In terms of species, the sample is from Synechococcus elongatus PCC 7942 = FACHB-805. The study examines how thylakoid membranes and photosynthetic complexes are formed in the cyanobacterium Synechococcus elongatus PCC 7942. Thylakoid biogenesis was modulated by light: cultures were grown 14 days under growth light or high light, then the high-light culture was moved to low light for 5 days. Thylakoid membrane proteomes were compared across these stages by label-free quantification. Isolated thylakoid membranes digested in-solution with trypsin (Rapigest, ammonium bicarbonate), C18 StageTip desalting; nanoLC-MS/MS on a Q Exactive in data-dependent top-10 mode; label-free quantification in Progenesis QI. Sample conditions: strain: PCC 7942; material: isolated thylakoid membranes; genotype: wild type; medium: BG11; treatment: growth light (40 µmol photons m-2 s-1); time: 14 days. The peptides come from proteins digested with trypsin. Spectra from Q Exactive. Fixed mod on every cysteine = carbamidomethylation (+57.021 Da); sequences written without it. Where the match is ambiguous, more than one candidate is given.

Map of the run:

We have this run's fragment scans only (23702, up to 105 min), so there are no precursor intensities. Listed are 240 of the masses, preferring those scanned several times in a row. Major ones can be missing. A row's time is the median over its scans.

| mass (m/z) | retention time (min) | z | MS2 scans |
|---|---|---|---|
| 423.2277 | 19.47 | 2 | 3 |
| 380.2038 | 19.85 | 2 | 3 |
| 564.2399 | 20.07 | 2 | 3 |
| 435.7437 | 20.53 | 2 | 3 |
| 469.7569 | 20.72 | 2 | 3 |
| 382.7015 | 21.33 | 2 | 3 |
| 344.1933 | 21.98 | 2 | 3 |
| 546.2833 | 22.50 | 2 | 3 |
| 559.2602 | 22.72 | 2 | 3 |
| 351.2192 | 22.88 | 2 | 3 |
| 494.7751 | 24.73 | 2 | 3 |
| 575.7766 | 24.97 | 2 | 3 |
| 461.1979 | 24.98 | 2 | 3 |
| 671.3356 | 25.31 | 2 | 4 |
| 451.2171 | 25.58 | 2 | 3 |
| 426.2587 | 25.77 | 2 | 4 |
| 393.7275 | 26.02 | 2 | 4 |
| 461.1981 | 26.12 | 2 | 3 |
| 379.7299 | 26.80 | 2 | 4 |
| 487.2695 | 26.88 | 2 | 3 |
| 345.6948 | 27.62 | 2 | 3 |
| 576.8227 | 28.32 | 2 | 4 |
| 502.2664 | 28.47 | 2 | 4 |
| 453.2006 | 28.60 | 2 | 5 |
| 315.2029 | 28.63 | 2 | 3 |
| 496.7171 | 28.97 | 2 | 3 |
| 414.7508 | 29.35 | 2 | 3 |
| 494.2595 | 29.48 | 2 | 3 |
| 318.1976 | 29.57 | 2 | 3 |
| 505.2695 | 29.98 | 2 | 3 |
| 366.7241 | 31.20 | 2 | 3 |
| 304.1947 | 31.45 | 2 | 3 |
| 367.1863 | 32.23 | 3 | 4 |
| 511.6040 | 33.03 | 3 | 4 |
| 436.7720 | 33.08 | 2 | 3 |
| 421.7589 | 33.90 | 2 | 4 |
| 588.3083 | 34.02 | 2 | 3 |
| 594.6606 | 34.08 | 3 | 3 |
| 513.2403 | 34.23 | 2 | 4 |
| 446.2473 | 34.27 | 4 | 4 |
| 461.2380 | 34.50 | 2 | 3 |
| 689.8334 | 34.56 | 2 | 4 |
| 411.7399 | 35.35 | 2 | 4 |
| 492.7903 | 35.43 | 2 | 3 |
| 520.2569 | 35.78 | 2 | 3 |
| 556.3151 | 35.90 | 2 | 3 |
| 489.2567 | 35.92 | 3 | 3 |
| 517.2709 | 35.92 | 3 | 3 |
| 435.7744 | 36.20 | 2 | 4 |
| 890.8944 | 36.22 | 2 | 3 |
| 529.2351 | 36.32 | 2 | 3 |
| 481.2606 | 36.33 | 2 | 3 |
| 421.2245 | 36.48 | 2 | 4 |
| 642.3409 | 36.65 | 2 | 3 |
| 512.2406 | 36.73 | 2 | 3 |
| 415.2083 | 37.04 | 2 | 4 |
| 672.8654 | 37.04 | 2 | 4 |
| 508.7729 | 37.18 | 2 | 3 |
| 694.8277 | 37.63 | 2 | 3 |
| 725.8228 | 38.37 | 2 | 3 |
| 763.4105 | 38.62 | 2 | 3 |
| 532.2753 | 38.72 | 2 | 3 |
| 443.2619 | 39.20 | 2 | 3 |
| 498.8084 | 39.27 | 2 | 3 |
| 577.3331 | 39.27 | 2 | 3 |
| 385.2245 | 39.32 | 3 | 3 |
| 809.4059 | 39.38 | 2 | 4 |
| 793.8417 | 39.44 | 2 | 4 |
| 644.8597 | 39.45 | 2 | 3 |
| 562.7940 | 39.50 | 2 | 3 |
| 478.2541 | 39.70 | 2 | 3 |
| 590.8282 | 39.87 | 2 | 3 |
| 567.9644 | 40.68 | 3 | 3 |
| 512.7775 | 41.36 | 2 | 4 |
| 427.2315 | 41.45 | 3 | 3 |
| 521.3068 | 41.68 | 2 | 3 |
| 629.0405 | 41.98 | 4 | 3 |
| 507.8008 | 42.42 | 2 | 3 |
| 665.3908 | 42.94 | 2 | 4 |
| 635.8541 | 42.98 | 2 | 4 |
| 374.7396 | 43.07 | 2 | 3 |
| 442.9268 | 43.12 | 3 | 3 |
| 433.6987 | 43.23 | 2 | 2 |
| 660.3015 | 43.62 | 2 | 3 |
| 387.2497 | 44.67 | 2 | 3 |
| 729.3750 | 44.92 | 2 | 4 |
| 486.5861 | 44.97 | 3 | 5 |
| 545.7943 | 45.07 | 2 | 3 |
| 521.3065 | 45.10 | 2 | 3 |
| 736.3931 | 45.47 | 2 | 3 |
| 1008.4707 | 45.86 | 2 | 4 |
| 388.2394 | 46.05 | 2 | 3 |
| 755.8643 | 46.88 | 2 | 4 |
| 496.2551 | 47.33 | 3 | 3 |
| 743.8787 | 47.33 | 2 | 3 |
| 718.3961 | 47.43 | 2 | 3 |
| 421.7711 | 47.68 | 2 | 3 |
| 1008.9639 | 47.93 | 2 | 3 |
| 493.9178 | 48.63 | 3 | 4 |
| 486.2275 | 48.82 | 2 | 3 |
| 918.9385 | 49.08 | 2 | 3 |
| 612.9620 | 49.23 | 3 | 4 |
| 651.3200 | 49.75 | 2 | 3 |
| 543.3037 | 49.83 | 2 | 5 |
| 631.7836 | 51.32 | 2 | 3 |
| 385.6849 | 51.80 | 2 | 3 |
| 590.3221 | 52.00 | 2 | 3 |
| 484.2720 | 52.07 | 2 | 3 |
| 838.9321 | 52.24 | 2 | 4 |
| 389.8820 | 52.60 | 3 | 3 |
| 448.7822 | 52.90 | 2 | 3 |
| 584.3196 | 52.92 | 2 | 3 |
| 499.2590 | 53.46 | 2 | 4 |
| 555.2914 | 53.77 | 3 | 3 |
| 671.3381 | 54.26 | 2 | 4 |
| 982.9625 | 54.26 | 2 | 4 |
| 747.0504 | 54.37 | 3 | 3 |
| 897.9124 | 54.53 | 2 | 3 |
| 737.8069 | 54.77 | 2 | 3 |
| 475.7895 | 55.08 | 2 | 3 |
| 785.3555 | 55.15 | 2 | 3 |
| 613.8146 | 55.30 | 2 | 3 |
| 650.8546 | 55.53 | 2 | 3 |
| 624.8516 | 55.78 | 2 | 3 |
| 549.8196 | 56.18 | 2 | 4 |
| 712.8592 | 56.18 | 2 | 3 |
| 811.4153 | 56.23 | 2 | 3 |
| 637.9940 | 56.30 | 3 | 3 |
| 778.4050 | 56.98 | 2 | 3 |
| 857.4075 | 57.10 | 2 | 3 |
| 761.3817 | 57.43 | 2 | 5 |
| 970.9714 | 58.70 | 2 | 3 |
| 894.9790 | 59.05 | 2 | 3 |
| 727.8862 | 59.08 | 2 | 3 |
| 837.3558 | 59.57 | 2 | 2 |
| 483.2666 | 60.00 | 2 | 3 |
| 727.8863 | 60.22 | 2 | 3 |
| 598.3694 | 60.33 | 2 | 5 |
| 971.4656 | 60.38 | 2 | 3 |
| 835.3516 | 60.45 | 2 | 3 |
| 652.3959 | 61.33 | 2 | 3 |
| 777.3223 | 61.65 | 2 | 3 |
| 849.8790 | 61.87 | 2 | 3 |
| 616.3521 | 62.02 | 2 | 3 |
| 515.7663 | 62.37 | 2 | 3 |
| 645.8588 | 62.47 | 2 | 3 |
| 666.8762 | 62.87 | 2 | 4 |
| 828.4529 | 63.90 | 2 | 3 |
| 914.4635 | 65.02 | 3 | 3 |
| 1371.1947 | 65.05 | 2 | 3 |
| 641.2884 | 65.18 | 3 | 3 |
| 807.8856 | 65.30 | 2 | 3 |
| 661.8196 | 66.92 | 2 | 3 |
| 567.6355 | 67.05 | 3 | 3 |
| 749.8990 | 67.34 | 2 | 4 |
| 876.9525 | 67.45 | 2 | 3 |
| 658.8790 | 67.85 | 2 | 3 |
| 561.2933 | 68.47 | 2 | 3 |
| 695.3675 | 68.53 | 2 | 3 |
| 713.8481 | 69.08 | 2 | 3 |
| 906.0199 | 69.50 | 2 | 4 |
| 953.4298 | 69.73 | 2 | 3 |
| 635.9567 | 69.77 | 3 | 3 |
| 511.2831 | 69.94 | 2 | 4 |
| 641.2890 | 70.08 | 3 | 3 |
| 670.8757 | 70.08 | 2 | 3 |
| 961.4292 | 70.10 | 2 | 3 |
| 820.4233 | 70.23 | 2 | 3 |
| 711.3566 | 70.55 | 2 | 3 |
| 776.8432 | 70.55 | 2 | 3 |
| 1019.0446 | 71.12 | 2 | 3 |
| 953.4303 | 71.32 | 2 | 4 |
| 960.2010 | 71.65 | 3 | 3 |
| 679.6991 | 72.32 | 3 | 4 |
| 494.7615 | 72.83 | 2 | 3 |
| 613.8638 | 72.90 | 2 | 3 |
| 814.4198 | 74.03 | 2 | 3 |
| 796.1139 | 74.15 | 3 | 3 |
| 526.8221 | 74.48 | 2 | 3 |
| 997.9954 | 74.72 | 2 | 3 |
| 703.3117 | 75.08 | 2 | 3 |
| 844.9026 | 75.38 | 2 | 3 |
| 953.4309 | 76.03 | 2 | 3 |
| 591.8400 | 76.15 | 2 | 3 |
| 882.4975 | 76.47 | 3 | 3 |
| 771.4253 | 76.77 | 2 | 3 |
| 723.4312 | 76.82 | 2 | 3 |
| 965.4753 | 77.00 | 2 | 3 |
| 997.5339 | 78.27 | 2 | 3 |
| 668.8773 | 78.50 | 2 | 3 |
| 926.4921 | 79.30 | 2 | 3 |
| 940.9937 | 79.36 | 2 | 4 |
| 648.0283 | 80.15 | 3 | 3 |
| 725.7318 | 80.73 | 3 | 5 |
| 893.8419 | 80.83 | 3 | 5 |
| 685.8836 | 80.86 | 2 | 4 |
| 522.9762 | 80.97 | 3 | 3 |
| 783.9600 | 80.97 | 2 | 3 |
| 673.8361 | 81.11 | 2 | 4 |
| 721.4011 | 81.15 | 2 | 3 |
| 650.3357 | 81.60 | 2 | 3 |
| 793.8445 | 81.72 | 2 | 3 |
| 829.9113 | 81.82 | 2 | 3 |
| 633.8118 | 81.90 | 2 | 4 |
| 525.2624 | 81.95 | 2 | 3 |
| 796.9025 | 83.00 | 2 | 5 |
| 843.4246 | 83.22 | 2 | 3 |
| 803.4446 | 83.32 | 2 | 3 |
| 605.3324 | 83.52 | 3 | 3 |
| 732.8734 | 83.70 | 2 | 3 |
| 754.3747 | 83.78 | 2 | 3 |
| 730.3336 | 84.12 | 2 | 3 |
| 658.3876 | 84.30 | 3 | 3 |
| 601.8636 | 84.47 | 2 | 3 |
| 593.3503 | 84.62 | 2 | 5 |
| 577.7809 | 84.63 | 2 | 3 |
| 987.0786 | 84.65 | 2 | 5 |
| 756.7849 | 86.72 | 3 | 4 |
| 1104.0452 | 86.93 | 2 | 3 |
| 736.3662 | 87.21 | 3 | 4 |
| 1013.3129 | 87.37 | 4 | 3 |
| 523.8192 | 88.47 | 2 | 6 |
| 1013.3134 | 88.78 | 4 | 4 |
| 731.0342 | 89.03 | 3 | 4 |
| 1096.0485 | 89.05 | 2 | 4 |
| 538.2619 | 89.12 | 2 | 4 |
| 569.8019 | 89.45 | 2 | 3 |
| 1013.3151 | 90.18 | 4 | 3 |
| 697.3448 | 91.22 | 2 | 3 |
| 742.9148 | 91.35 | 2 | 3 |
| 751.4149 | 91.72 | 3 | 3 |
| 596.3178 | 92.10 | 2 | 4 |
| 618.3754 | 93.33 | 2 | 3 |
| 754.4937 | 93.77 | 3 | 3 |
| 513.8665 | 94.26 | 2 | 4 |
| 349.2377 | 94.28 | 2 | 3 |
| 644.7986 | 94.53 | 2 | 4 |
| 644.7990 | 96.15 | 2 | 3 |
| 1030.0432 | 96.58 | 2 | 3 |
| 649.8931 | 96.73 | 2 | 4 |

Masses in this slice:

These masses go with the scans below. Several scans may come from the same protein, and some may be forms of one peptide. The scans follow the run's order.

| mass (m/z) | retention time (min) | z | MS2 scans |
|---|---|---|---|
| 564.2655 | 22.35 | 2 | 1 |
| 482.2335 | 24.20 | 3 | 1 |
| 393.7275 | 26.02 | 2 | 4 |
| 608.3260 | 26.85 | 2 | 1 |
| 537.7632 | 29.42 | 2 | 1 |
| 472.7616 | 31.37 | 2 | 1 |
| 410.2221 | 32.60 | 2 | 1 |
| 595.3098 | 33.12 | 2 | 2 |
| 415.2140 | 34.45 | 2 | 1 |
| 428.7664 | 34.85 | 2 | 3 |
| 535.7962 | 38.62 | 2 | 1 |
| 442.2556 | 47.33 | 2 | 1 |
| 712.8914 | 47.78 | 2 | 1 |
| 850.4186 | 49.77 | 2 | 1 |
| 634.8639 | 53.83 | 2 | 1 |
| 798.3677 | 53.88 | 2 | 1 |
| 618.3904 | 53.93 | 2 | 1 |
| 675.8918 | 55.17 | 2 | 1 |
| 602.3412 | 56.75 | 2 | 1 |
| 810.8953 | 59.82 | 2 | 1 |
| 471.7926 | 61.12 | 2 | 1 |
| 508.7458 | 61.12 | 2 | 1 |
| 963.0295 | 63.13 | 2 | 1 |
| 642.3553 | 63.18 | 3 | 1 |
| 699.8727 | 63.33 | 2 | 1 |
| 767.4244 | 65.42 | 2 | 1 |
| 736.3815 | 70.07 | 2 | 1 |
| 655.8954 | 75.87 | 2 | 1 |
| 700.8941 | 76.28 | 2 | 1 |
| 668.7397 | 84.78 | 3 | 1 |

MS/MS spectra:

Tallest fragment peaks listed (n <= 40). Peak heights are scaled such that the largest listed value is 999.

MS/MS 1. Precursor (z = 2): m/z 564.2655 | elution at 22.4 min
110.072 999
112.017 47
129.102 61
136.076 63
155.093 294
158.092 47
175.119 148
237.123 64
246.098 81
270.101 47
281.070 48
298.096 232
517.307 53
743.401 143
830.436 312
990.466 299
Proposed sequence: HCSPETQLR - 95%
Ion assignments: immonium H (110.07), y1-NH3 (158.09), y1 (175.12), a2 (270.10), b2 (298.10), y4 (517.31), y6 (743.40), y7 (830.44), y8 (990.47)

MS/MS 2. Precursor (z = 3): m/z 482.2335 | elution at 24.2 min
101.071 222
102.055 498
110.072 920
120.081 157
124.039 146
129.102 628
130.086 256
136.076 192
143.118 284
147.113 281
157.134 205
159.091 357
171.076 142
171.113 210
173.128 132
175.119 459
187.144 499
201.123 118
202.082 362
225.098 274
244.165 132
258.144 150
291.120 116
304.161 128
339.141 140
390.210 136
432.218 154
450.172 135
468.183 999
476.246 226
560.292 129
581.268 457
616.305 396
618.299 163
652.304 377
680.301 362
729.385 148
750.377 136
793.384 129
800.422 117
Proposed sequence: HSNEIALGM(+15.99)SNQK - 99%
Ion assignments: immonium Q (101.07), immonium E (102.06), immonium H (110.07), y1-H2O (129.10), y1-NH3 (130.09), int LG-CO (143.12), y1 (147.11), int LG (171.11), int SN (202.08), b2 (225.10), y2-NH3 (258.14), b3 (339.14), b4-H2O (450.17), b4 (468.18), y4 (476.25), b5 (581.27), y6-CH4SO (616.31), b6 (652.30), y6 (680.30), y7-CH4SO (729.39), y7 (793.38), y8-CH4SO (800.42)

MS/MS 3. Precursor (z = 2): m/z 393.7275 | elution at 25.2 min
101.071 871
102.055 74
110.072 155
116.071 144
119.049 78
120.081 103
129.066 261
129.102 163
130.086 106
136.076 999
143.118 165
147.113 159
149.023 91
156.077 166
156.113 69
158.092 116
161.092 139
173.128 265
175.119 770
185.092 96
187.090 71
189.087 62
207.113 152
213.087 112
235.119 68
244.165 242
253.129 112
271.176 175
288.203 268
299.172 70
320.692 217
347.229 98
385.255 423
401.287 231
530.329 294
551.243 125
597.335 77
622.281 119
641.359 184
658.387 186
Proposed sequence: GAQEIIR - 98%
Ion assignments: a2 (101.07), immonium E (102.06), b2 (129.07), y1-NH3 (158.09), y1 (175.12), y2-NH3 (271.18), y2 (288.20), y5-H2O++ (320.69), y3 (401.29), y4 (530.33), y5-NH3 (641.36), y5 (658.39)

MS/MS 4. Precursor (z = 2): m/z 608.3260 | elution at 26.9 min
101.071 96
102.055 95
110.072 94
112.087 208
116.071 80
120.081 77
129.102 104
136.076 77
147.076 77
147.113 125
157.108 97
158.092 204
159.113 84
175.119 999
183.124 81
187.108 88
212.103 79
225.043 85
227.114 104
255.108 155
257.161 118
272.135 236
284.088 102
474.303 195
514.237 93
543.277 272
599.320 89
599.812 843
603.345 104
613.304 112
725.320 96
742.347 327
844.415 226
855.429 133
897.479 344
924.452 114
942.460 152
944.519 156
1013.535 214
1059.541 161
Proposed sequence: DRQVNVESLR - 35%; else DRQVNEVSLR - 20%
Ion assignments (first sequence): immonium Q (101.07), immonium E (102.06), immonium R-NH3 (112.09), y1-H2O (157.11), y1-NH3 (158.09), y1 (175.12), b2-NH3 (255.11), b2 (272.14), prec-H2O++ (599.32), prec-NH3++ (599.81), y5 (603.35), b5 (613.30), y8 (944.52)

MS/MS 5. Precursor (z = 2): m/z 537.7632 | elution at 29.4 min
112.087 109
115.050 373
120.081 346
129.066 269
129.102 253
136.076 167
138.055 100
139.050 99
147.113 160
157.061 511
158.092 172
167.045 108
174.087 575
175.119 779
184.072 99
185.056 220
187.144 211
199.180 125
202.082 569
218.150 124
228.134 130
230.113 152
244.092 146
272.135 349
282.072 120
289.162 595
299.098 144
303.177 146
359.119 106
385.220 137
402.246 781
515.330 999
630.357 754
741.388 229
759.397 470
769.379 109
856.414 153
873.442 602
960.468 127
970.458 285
Proposed sequence: NSNEDLLNR - 99%
Ion assignments: immonium R-NH3 (112.09), y1-NH3 (158.09), a2 (174.09), y1 (175.12), b2-H2O (184.07), b2-NH3 (185.06), b2 (202.08), int LN (228.13), int NE (244.09), y2-NH3 (272.14), y2 (289.16), b3-NH3 (299.10), int NED (359.12), y3-NH3 (385.22), y3 (402.25), y4 (515.33), y5 (630.36), y6-H2O (741.39), y6 (759.40), y7-NH3 (856.41), y7 (873.44), y8 (960.47)

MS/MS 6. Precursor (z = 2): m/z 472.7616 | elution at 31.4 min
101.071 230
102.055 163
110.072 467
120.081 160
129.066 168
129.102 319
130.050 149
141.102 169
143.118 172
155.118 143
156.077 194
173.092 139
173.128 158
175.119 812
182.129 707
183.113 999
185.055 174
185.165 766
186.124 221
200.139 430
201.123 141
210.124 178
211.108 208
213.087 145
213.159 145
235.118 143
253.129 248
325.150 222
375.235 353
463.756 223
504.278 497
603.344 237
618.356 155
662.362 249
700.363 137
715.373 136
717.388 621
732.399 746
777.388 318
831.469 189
Proposed sequence: QVNVESLR - 99%
Ion assignments: a1 (101.07), immonium E (102.06), y1 (175.12), a2 (200.14), b2-H2O (210.12), b2-NH3 (211.11), b3-NH3 (325.15), y3 (375.24), prec-H2O++ (463.76), y4 (504.28), y5 (603.34), y6-NH3 (700.36), y6 (717.39)

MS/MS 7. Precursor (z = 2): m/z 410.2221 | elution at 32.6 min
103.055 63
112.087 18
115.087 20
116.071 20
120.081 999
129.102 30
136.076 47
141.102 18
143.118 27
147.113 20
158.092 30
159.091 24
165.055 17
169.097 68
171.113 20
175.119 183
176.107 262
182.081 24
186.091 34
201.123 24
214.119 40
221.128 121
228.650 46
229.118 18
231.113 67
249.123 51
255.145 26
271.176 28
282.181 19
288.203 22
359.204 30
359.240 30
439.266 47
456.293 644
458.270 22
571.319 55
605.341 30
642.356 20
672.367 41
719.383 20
Proposed sequence: FTDPALR - 98%
Ion assignments: immonium R-NH3 (112.09), immonium F (120.08), int PA-CO (141.10), y1-NH3 (158.09), int PA (169.10), y1 (175.12), a2 (221.13), y4++ (228.65), b2-H2O (231.11), b2 (249.12), y2-NH3 (271.18), int PAL (282.18), y2 (288.20), y3 (359.24), y4-NH3 (439.27), y4 (456.29), y5 (571.32), y6 (672.37)

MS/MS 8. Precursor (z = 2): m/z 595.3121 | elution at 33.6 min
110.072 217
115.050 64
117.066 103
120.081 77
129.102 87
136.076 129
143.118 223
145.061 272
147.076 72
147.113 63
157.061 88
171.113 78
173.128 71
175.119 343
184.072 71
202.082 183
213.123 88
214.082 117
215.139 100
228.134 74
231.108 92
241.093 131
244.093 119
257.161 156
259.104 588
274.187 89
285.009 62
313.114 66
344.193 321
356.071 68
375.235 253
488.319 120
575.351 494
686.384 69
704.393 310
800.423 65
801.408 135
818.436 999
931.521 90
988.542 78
Proposed sequence: SGGGINESITVR - 99%
Ion assignments: int GG (115.05), a2 (117.07), int GI-CO (143.12), b2 (145.06), int GI (171.11), y1 (175.12), b3-H2O (184.07), b3 (202.08), int IT (215.14), int IN (228.13), a4 (231.11), b4-H2O (241.09), int NE (244.09), y2-NH3 (257.16), b4 (259.10), y2 (274.19), y3 (375.24), y4 (488.32), y5 (575.35), y6-H2O (686.38), y6 (704.39), y7-H2O (800.42), y7-NH3 (801.41), y7 (818.44), y8 (931.52), y9 (988.54)

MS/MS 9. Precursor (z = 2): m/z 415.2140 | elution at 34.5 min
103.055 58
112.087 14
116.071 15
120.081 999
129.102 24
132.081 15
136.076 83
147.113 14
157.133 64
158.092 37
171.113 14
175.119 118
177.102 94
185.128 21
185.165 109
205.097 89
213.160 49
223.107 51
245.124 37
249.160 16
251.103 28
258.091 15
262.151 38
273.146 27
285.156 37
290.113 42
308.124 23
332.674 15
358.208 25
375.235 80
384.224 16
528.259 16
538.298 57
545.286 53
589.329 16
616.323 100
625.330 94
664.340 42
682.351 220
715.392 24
Proposed sequence: FGSYLSR - 99%
Ion assignments: immonium R-NH3 (112.09), immonium F (120.08), immonium Y (136.08), y1-NH3 (158.09), y1 (175.12), a2 (177.10), b2 (205.10), int SY-CO (223.11), y2-NH3 (245.12), int SY (251.10), y2 (262.15), int GSY-H2O (290.11), int GSY (308.12), y6-H2O++ (332.67), y3-NH3 (358.21), y3 (375.24), y4 (538.30), y5 (625.33), y6-H2O (664.34), y6 (682.35)

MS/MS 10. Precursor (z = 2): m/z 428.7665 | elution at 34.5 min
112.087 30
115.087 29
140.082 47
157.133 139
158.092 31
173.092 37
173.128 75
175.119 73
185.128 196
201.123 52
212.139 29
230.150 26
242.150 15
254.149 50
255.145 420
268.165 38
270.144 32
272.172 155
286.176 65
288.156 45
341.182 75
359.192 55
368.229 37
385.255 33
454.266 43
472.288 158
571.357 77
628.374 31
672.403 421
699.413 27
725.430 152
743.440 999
Proposed sequence: LATSPVLR - 90%; else LATSVPLR - 5%
Ion assignments (first sequence): immonium R-NH3 (112.09), a2 (157.13), y1-NH3 (158.09), int AT (173.09), y1 (175.12), b2 (185.13), b3-H2O (268.17), b3 (286.18), y5 (571.36), y6 (672.40), y7-H2O (725.43), y7 (743.44)

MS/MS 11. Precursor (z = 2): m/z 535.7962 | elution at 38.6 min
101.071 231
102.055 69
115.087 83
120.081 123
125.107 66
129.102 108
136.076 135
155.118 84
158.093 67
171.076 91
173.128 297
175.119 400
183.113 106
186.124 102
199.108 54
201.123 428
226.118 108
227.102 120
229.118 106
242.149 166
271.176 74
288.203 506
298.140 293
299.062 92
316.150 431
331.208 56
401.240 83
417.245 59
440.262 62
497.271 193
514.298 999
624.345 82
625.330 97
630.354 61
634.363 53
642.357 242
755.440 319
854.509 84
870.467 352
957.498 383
Proposed sequence: LSDLQPELR - 99%
Ion assignments: immonium Q (101.07), immonium E (102.06), y1-NH3 (158.09), a2 (173.13), y1 (175.12), b2-H2O (183.11), int PE-CO (199.11), b2 (201.12), int QP (226.12), int PE (227.10), int DL (229.12), int LQ (242.15), y2-NH3 (271.18), y2 (288.20), b3-H2O (298.14), b3 (316.15), y3 (417.25), y4-NH3 (497.27), y4 (514.30), y5-H2O (624.35), y5-NH3 (625.33), y5 (642.36), y6 (755.44), y7 (870.47), y8 (957.50)

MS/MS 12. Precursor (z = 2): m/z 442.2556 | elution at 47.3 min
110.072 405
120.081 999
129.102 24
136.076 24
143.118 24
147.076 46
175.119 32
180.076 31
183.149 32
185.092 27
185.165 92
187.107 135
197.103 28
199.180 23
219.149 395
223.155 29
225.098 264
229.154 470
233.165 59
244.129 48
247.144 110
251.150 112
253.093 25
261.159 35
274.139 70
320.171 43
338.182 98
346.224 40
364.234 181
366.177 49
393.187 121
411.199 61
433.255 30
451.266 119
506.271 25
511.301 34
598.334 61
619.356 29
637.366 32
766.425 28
Proposed sequence: VFLLHSPA - 95%
Ion assignments: immonium H (110.07), immonium F (120.08), int SP (185.09), y2 (187.11), int HS-CO (197.10), a2 (219.15), int LH-CO (223.16), int HS (225.10), int FL-CO (233.17), b2 (247.14), int LH (251.15), int FL (261.16), y3 (274.14), int LHS-H2O (320.17), int LHS (338.18), int LLH (364.23), y4-H2O (393.19), y4 (411.20), int LLHS (451.27), y5-H2O (506.27), int FLLH (511.30), y6-H2O (619.36), y6 (637.37), y7-H2O (766.43)

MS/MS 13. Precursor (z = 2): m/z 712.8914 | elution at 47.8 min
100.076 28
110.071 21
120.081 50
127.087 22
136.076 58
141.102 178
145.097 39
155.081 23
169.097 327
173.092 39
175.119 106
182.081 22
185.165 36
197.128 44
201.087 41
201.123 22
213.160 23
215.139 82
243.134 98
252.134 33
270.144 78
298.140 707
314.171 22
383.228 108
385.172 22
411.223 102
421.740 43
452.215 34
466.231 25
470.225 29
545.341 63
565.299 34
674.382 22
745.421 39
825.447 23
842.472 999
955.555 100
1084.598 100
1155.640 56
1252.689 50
Proposed sequence: ATPAEIPAESVLAR - 99%
Ion assignments: int PA-CO (141.10), a2 (145.10), b2-H2O (155.08), int PA (169.10), b2 (173.09), y1 (175.12), int VL-CO (185.17), int AE (201.09), int VL (213.16), int EI-CO (215.14), int EI (243.13), b3-H2O (252.13), b3 (270.14), int PAE (298.14), int AEI (314.17), int PAES (385.17), int PAEI (411.22), y8++ (421.74), b5-H2O (452.22), b5 (470.23), y5 (545.34), b6-H2O (565.30), y6 (674.38), y7 (745.42), y8-NH3 (825.45), y8 (842.47), y9 (955.56), y10 (1084.60), y11 (1155.64), y12 (1252.69)

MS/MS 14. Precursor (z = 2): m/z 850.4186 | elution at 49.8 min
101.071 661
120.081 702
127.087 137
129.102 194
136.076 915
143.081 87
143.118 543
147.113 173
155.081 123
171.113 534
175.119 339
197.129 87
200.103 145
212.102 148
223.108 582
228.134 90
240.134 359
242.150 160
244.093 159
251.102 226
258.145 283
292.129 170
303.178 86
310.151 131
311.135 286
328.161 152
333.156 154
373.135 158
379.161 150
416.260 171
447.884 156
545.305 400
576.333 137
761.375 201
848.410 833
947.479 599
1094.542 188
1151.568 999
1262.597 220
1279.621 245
Proposed sequence: AVSYQGFVSTDELQR - 99%
Ion assignments: immonium Q (101.07), immonium F (120.08), immonium Y (136.08), a2 (143.12), b2 (171.11), y1 (175.12), int SY-CO (223.11), b3-H2O (240.13), int LQ (242.15), int SY (251.10), b3 (258.15), int YQ (292.13), y2 (303.18), int QGF (333.16), int SYQ (379.16), y3 (416.26), y4 (545.31), y6 (761.38), y7 (848.41), y8 (947.48), y9 (1094.54), y10 (1151.57), y11-NH3 (1262.60), y11 (1279.62)

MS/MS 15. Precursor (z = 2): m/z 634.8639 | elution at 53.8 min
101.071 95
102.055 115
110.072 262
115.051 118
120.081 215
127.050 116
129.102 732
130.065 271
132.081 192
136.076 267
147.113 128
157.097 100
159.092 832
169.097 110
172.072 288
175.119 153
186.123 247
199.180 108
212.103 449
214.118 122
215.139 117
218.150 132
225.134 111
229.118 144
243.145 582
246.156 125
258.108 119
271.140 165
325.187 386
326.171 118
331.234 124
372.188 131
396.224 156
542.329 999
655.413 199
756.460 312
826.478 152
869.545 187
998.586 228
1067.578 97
Proposed sequence: GGGVELTLPNLAK - 99%
Ion assignments: immonium E (102.06), b2 (115.05), y1-H2O (129.10), y1 (147.11), b3 (172.07), int GGV (214.12), y2 (218.15), a4 (243.15), b4 (271.14), int LPN (325.19), y3 (331.23), int PNLA (396.22), y5 (542.33), y6 (655.41), y7 (756.46), y8 (869.55), y9 (998.59)

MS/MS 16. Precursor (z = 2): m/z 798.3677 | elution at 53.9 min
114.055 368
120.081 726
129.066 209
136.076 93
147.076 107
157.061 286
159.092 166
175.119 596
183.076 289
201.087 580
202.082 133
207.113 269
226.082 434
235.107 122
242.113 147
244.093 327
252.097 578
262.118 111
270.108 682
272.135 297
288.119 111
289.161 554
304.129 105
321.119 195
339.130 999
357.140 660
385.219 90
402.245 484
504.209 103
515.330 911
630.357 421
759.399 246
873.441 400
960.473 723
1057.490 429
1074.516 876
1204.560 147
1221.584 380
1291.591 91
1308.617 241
Compared with scan 5, the neutral mass is about 521.21 Da heavier. The peaks in common include scan 5's y1, y2, y3, y4, y5, y6, y7 and y8.
Proposed sequence: (+42.01)-ASSSFNSNEDLLNR - 99%
Ion assignments: b1 (114.06), immonium F (120.08), y1 (175.12), b2-H2O (183.08), b2 (201.09), int NS (202.08), int SF-CO (207.11), int NE-H2O (226.08), int SF (235.11), int NE (244.09), int FN (262.12), b3-H2O (270.11), y2-NH3 (272.14), b3 (288.12), y2 (289.16), b4-H2O (357.14), y3-NH3 (385.22), y3 (402.25), b5-H2O (504.21), y4 (515.33), y5 (630.36), y6 (759.40), y7 (873.44), y8 (960.47), y9-NH3 (1057.49), y9 (1074.52), y10-NH3 (1204.56), y10 (1221.58), y11-NH3 (1291.59), y11 (1308.62)

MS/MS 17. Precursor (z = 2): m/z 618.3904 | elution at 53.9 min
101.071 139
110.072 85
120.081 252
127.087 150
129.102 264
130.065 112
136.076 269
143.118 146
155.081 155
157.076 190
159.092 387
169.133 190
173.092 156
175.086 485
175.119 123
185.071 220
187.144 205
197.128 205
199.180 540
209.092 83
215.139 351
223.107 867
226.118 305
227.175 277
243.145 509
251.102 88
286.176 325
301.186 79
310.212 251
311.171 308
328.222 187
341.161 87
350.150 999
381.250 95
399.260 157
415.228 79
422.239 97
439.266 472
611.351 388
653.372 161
Proposed sequence: unknown

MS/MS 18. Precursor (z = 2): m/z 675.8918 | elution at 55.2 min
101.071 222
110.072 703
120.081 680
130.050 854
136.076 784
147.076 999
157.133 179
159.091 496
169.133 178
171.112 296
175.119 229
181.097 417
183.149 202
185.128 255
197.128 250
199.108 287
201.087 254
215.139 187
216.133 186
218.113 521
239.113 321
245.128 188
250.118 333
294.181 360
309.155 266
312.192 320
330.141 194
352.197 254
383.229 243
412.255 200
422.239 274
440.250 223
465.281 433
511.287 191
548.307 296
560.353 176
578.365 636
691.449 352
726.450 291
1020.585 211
Proposed sequence: HTILLITNNLAQ - 99%
Ion assignments: immonium Q (101.07), immonium H (110.07), y1-NH3 (130.05), y1 (147.08), int LA-CO (157.13), int LA (185.13), int TI-H2O (197.13), y2-NH3 (201.09), int TI (215.14), y2 (218.11), b2 (239.11), int TNN (330.14), b3 (352.20), b4 (465.28), b5-H2O (560.35), b5 (578.37), b6 (691.45), b9 (1020.59)

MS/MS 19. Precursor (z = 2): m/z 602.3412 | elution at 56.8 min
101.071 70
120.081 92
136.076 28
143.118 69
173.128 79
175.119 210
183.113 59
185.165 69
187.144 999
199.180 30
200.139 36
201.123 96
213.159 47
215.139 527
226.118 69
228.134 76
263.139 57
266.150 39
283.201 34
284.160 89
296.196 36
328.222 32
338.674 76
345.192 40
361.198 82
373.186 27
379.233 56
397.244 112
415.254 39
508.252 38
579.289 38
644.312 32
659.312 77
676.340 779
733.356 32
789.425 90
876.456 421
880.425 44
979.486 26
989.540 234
Proposed sequence: TLISLPAGFER - 99%
Ion assignments: immonium F (120.08), int IS-CO (173.13), y1 (175.12), int IS-H2O (183.11), a2 (187.14), int IS (201.12), b2 (215.14), int PAG (226.12), b3 (328.22), y6++ (338.67), int PAGF (373.19), b4-H2O (397.24), b4 (415.25), y4 (508.25), y5 (579.29), y6-NH3 (659.31), y6 (676.34), y7 (789.43), y8 (876.46), y9 (989.54)

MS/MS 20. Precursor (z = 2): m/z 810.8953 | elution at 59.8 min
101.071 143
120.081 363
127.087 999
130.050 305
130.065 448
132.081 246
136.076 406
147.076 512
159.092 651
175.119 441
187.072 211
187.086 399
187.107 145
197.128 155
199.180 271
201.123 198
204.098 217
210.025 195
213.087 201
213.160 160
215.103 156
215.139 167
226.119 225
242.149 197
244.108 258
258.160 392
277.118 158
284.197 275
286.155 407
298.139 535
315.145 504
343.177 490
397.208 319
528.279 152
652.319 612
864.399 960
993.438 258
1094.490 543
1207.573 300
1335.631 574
Proposed sequence: VWGALTEPDYWQR - 99%
Ion assignments: immonium Q (101.07), immonium Y (136.08), immonium W (159.09), y1 (175.12), int LT-H2O (197.13), int PD (213.09), int LT (215.14), int GAL (242.15), int WG (244.11), a2 (258.16), b2 (286.16), int WQ (315.15), b3 (343.18), y4 (652.32), y6 (864.40), y7 (993.44), y8 (1094.49), y9 (1207.57), y11 (1335.63)

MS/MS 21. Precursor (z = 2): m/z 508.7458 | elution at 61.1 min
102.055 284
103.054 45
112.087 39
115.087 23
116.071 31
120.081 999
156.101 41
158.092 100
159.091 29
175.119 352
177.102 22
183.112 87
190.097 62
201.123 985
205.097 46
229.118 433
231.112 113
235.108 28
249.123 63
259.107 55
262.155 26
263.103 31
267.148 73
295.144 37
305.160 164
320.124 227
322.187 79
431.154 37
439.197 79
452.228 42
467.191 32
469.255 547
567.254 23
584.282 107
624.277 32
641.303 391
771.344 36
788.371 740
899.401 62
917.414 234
Proposed sequence: VEFGDFFR - 99%
Ion assignments: immonium E (102.06), immonium R-NH3 (112.09), immonium F (120.08), y1-NH3 (158.09), y1 (175.12), int FG-CO (177.10), a2 (201.12), int FG (205.10), b2 (229.12), int DF-CO (235.11), int DF (263.10), int FF-CO (267.15), int FF (295.14), y2-NH3 (305.16), int FGD (320.12), y2 (322.19), y3-NH3 (452.23), int FGDF (467.19), y3 (469.26), y4-NH3 (567.25), y4 (584.28), y5-NH3 (624.28), y5 (641.30), y6-NH3 (771.34), y6 (788.37), y7-H2O (899.40), y7 (917.41)

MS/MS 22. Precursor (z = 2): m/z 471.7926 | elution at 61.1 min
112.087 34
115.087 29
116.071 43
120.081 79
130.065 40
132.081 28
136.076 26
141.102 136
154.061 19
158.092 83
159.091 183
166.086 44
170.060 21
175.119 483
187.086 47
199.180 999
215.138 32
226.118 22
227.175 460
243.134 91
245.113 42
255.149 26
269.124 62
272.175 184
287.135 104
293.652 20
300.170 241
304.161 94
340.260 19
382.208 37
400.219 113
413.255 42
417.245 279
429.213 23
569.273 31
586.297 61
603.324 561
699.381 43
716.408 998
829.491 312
Proposed sequence: ILLWLER - 99%
Ion assignments: immonium R-NH3 (112.09), y1-NH3 (158.09), immonium W (159.09), y1 (175.12), a2 (199.18), int LE-CO (215.14), b2 (227.18), int LE (243.13), int LW-CO (272.18), y2-NH3 (287.14), y4-NH3++ (293.65), int LW (300.17), y2 (304.16), b3 (340.26), y3-NH3 (400.22), int LLW (413.26), y3 (417.25), int WLE (429.21), y4-NH3 (586.30), y4 (603.32), y5-NH3 (699.38), y5 (716.41), y6 (829.49)

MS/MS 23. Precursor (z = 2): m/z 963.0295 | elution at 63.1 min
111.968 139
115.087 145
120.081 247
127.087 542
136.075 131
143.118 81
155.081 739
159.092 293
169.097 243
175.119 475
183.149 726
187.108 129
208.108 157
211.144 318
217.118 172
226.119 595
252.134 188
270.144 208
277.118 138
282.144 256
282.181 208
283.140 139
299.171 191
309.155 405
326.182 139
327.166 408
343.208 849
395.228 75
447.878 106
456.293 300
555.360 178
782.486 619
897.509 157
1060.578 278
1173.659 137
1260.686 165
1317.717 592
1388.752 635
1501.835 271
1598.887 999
Proposed sequence: GPATPIAGSLYDNIVLPAR - 99%
Ion assignments: a2 (127.09), immonium Y (136.08), b2 (155.08), int PA (169.10), y1 (175.12), int PI-CO (183.15), b3-H2O (208.11), int PI (211.14), b3 (226.12), int PAT-H2O (252.13), int PAT (270.14), int PIA (282.18), a4 (299.17), b4-H2O (309.16), y3-NH3 (326.18), b4 (327.17), y3 (343.21), y4 (456.29), y5 (555.36), y7 (782.49), y8 (897.51), y9 (1060.58), y10 (1173.66), y11 (1260.69), y12 (1317.72), y13 (1388.75), y14 (1501.84), y15 (1598.89)

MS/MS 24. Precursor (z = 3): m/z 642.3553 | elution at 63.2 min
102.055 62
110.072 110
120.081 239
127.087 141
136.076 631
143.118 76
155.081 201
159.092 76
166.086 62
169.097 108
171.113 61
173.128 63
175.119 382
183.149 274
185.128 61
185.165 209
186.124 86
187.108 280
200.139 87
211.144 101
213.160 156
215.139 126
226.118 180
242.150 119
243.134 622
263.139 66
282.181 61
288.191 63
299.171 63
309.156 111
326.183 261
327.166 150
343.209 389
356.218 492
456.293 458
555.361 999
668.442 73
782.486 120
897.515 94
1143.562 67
Same neutral mass as scan 23, in a different charge state and at about the same time. Shared peaks include that scan's b3, b4, y1, y3, y4, y5, y7 and y8.
Proposed sequence: GPATPIAGSLYDNIVLPAR - 99%
Ion assignments: a2 (127.09), immonium Y (136.08), b2 (155.08), int PA (169.10), y1 (175.12), int PI-CO (183.15), int IA (185.13), int IV-CO (185.17), int PI (211.14), int IV (213.16), b3 (226.12), int IAG (242.15), int PIA (282.18), a4 (299.17), b4-H2O (309.16), y3-NH3 (326.18), b4 (327.17), y3 (343.21), y4 (456.29), y5 (555.36), y6 (668.44), y7 (782.49), y8 (897.52), b12 (1143.56)

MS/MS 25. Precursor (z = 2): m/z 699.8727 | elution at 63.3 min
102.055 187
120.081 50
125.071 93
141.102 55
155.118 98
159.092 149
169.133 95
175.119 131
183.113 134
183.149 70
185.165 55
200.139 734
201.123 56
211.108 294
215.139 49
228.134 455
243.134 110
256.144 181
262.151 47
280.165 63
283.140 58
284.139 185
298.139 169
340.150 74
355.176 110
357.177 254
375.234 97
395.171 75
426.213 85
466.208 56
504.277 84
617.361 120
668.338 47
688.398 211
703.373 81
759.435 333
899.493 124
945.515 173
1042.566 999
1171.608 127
Proposed sequence: NLEPWAALELSR - 99%
Ion assignments: immonium E (102.06), immonium W (159.09), y1 (175.12), int LS-H2O (183.11), a2 (200.14), int LS (201.12), b2-NH3 (211.11), int LE-CO (215.14), b2 (228.13), int LE (243.13), int PW-CO (256.14), y2 (262.15), int PW (284.14), b3-NH3 (340.15), int PWA (355.18), b3 (357.18), y3 (375.23), int PWAA (426.21), y4 (504.28), y5 (617.36), int PWAALE (668.34), y6 (688.40), y7 (759.44), y8 (945.52), y9 (1042.57), y10 (1171.61)

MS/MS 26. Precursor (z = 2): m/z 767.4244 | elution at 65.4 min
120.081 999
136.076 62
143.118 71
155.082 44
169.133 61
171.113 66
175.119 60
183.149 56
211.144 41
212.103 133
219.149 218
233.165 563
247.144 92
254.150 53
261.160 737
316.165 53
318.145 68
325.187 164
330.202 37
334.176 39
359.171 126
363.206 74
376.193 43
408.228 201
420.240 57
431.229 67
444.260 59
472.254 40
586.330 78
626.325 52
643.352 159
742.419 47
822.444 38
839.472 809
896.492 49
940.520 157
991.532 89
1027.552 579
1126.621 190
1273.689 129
Proposed sequence: FLFVSTPVGPLGSGR - 99%
Ion assignments: immonium F (120.08), int LG-CO (143.12), int GP (155.08), int LG (171.11), y1 (175.12), int PL-CO (183.15), int PL (211.14), int FV-CO (219.15), a2 (233.17), int FV (247.14), int PVG (254.15), b2 (261.16), int FVS-H2O (316.17), int GPLG (325.19), int FVS (334.18), y4-NH3 (359.17), y4 (376.19), b3 (408.23), y9++ (420.24), y5-NH3 (472.25), y6 (586.33), y7-NH3 (626.33), y7 (643.35), y8 (742.42), y9-NH3 (822.44), y9 (839.47), y10 (940.52), y11 (1027.55), y12 (1126.62), y13 (1273.69)

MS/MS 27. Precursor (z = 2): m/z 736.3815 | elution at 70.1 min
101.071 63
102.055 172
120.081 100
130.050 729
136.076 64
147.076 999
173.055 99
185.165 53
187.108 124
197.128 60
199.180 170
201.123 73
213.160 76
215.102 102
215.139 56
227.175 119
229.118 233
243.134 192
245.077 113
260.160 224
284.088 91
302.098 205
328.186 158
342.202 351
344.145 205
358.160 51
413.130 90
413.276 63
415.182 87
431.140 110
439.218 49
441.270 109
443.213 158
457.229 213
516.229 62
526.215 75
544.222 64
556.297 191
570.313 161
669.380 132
Proposed sequence: unidentified

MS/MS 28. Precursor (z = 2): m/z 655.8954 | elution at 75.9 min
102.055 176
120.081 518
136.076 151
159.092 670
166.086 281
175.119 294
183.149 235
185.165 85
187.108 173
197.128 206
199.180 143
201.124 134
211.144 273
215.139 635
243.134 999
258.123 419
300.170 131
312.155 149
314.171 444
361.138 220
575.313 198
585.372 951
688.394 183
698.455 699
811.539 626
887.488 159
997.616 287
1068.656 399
Proposed sequence: LEAWLLPLLSR - 99%
Ion assignments: immonium E (102.06), immonium W (159.09), y1 (175.12), int LP-CO (183.15), int LS (201.12), int LP (211.14), a2 (215.14), b2 (243.13), int AW (258.12), int WL (300.17), b3 (314.17), y5 (585.37), y6 (698.46), y7 (811.54), y8 (997.62), y9 (1068.66)

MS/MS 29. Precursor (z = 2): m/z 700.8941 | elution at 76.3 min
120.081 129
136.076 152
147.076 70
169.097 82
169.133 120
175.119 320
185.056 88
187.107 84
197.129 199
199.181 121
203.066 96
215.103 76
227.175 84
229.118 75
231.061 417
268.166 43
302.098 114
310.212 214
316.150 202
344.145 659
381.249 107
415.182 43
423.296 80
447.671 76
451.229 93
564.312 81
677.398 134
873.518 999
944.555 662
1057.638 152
Proposed sequence: DDLIAPVLIFER - 99%
Ion assignments: immonium F (120.08), int AP (169.10), int PV-CO (169.13), y1 (175.12), int PV (197.13), int LI-CO (199.18), a2 (203.07), int LI (227.18), int DL (229.12), b2 (231.06), int APV (268.17), int PVL (310.21), a3 (316.15), b3 (344.15), int IAPV (381.25), int PVLI (423.30), y3 (451.23), y4 (564.31), y5 (677.40), y7 (873.52), y8 (944.56), y9 (1057.64)

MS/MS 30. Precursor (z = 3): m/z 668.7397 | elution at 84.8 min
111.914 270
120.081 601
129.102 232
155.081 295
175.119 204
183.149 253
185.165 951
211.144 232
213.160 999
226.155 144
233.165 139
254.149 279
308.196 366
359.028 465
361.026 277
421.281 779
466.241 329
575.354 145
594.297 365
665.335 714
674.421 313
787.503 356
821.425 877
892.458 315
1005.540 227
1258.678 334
Proposed sequence: VILPPILPGVLAGVAQGFSR - 90%
Ion assignments: immonium F (120.08), int PG (155.08), y1 (175.12), int LP-CO (183.15), a2 (185.17), int LP (211.14), b2 (213.16), int PGV (254.15), int LPP (308.20), int ILPP (421.28), y4 (466.24), int PPILPG (575.35), y5 (594.30), y6 (665.34), y8 (821.43), y9 (892.46), y10 (1005.54), y13 (1258.68)

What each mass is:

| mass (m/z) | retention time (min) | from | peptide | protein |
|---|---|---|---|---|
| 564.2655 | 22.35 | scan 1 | HCSPETQLR | ATPase (Q31N89) |
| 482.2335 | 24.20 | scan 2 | HSNEIALGM(+15.99)SNQK | proA |
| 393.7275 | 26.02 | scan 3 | GAQEIIR | rplS |
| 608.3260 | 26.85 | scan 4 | DRQVNVESLR (only a guess) | ATPase (Q31N89), if the peptide is right |
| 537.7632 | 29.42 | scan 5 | NSNEDLLNR | Glycerophosphoryl diester phosphodiesterase membrane domain-containing protein (Q31RA4) |
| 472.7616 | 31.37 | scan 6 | QVNVESLR | ATPase (Q31N89) |
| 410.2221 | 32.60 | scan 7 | FTDPALR | ATPase (Q31N89) |
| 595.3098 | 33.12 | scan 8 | SGGGINESITVR | rplS |
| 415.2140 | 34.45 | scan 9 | FGSYLSR | Glycerophosphoryl diester phosphodiesterase membrane domain-containing protein (Q31RA4) |
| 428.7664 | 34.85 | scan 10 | LATSPVLR | proA |
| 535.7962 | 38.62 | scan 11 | LSDLQPELR | ATPase (Q31N89) |
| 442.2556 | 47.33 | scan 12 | VFLLHSPA | rplS |
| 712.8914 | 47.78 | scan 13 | ATPAEIPAESVLAR | UDP-glucose:tetrahydrobiopterin glucosyltransferase (Q31LX1) |
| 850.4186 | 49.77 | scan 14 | AVSYQGFVSTDELQR | UDP-glucose:tetrahydrobiopterin glucosyltransferase (Q31LX1) |
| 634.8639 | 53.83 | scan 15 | GGGVELTLPNLAK | UDP-glucose:tetrahydrobiopterin glucosyltransferase (Q31LX1) |
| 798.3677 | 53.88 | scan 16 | (+42.01)-ASSSFNSNEDLLNR | Glycerophosphoryl diester phosphodiesterase membrane domain-containing protein (Q31RA4) |
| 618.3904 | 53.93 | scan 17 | no label | - |
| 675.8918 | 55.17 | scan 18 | HTILLITNNLAQ | ATPase (Q31N89) |
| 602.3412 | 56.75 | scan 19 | TLISLPAGFER | VTT domain-containing protein (Q31QL8) |
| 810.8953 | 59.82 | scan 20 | VWGALTEPDYWQR | UDP-glucose:tetrahydrobiopterin glucosyltransferase (Q31LX1) |
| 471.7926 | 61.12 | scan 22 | ILLWLER | VTT domain-containing protein (Q31QL8) |
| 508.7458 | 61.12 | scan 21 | VEFGDFFR | Glycerophosphoryl diester phosphodiesterase membrane domain-containing protein (Q31RA4) |
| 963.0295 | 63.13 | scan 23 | GPATPIAGSLYDNIVLPAR | ATPase (Q31N89) |
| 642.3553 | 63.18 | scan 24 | GPATPIAGSLYDNIVLPAR | ATPase (Q31N89) |
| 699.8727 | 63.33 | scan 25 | NLEPWAALELSR | Glycerophosphoryl diester phosphodiesterase membrane domain-containing protein (Q31RA4) |
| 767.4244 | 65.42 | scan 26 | FLFVSTPVGPLGSGR | UDP-glucose:tetrahydrobiopterin glucosyltransferase (Q31LX1) |
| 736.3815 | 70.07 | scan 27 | no label | - |
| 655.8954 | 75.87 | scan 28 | LEAWLLPLLSR | UDP-glucose:tetrahydrobiopterin glucosyltransferase (Q31LX1) |
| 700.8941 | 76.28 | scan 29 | DDLIAPVLIFER | cysT |
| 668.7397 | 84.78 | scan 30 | VILPPILPGVLAGVAQGFSR | cysT |

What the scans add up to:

- Scans 1, 6, 7, 11, 18, 23 and 24: 6 peptides of ATPase (Synpcc7942_1450, Q31N89). These scans cover residues 10-16, 63-71, 87-94, 102-120, 153-161 and 203-214 of its 266 residues. Scan 4 may belong here too.
- Scans 2 and 10: 2 peptides of Gamma-glutamyl phosphate reductase (proA, Q31KZ6). These scans cover residues 216-223 and 378-390 of its 414 residues.
- Scans 3, 8 and 12: 3 peptides of Large ribosomal subunit protein bL19 (rplS, Q31K48). These scans cover residues 2-8, 53-64 and 75-82 of its 120 residues.
- Scans 5, 9, 16, 21 and 25: 5 peptides of Glycerophosphoryl diester phosphodiesterase membrane domain-containing protein (Synpcc7942_0383, Q31RA4). These scans cover residues 2-15, 21-27, 102-109 and 157-168 of its 228 residues.
- Scans 13, 14, 15, 20, 26 and 28: 6 peptides of UDP-glucose:tetrahydrobiopterin glucosyltransferase (Synpcc7942_1918, Q31LX1). These scans cover residues 6-33, 74-87, 217-229, 238-252 and 345-355 of its 359 residues.
- Scans 19 and 22: 2 peptides of VTT domain-containing protein (Synpcc7942_0619, Q31QL8). These scans cover residues 80-86 and 124-134 of its 211 residues.
- Scans 29 and 30: 2 peptides of Sulfate transport system permease protein CysT (cysT, P27367). These scans cover residues 191-210 and 228-239 of its 278 residues.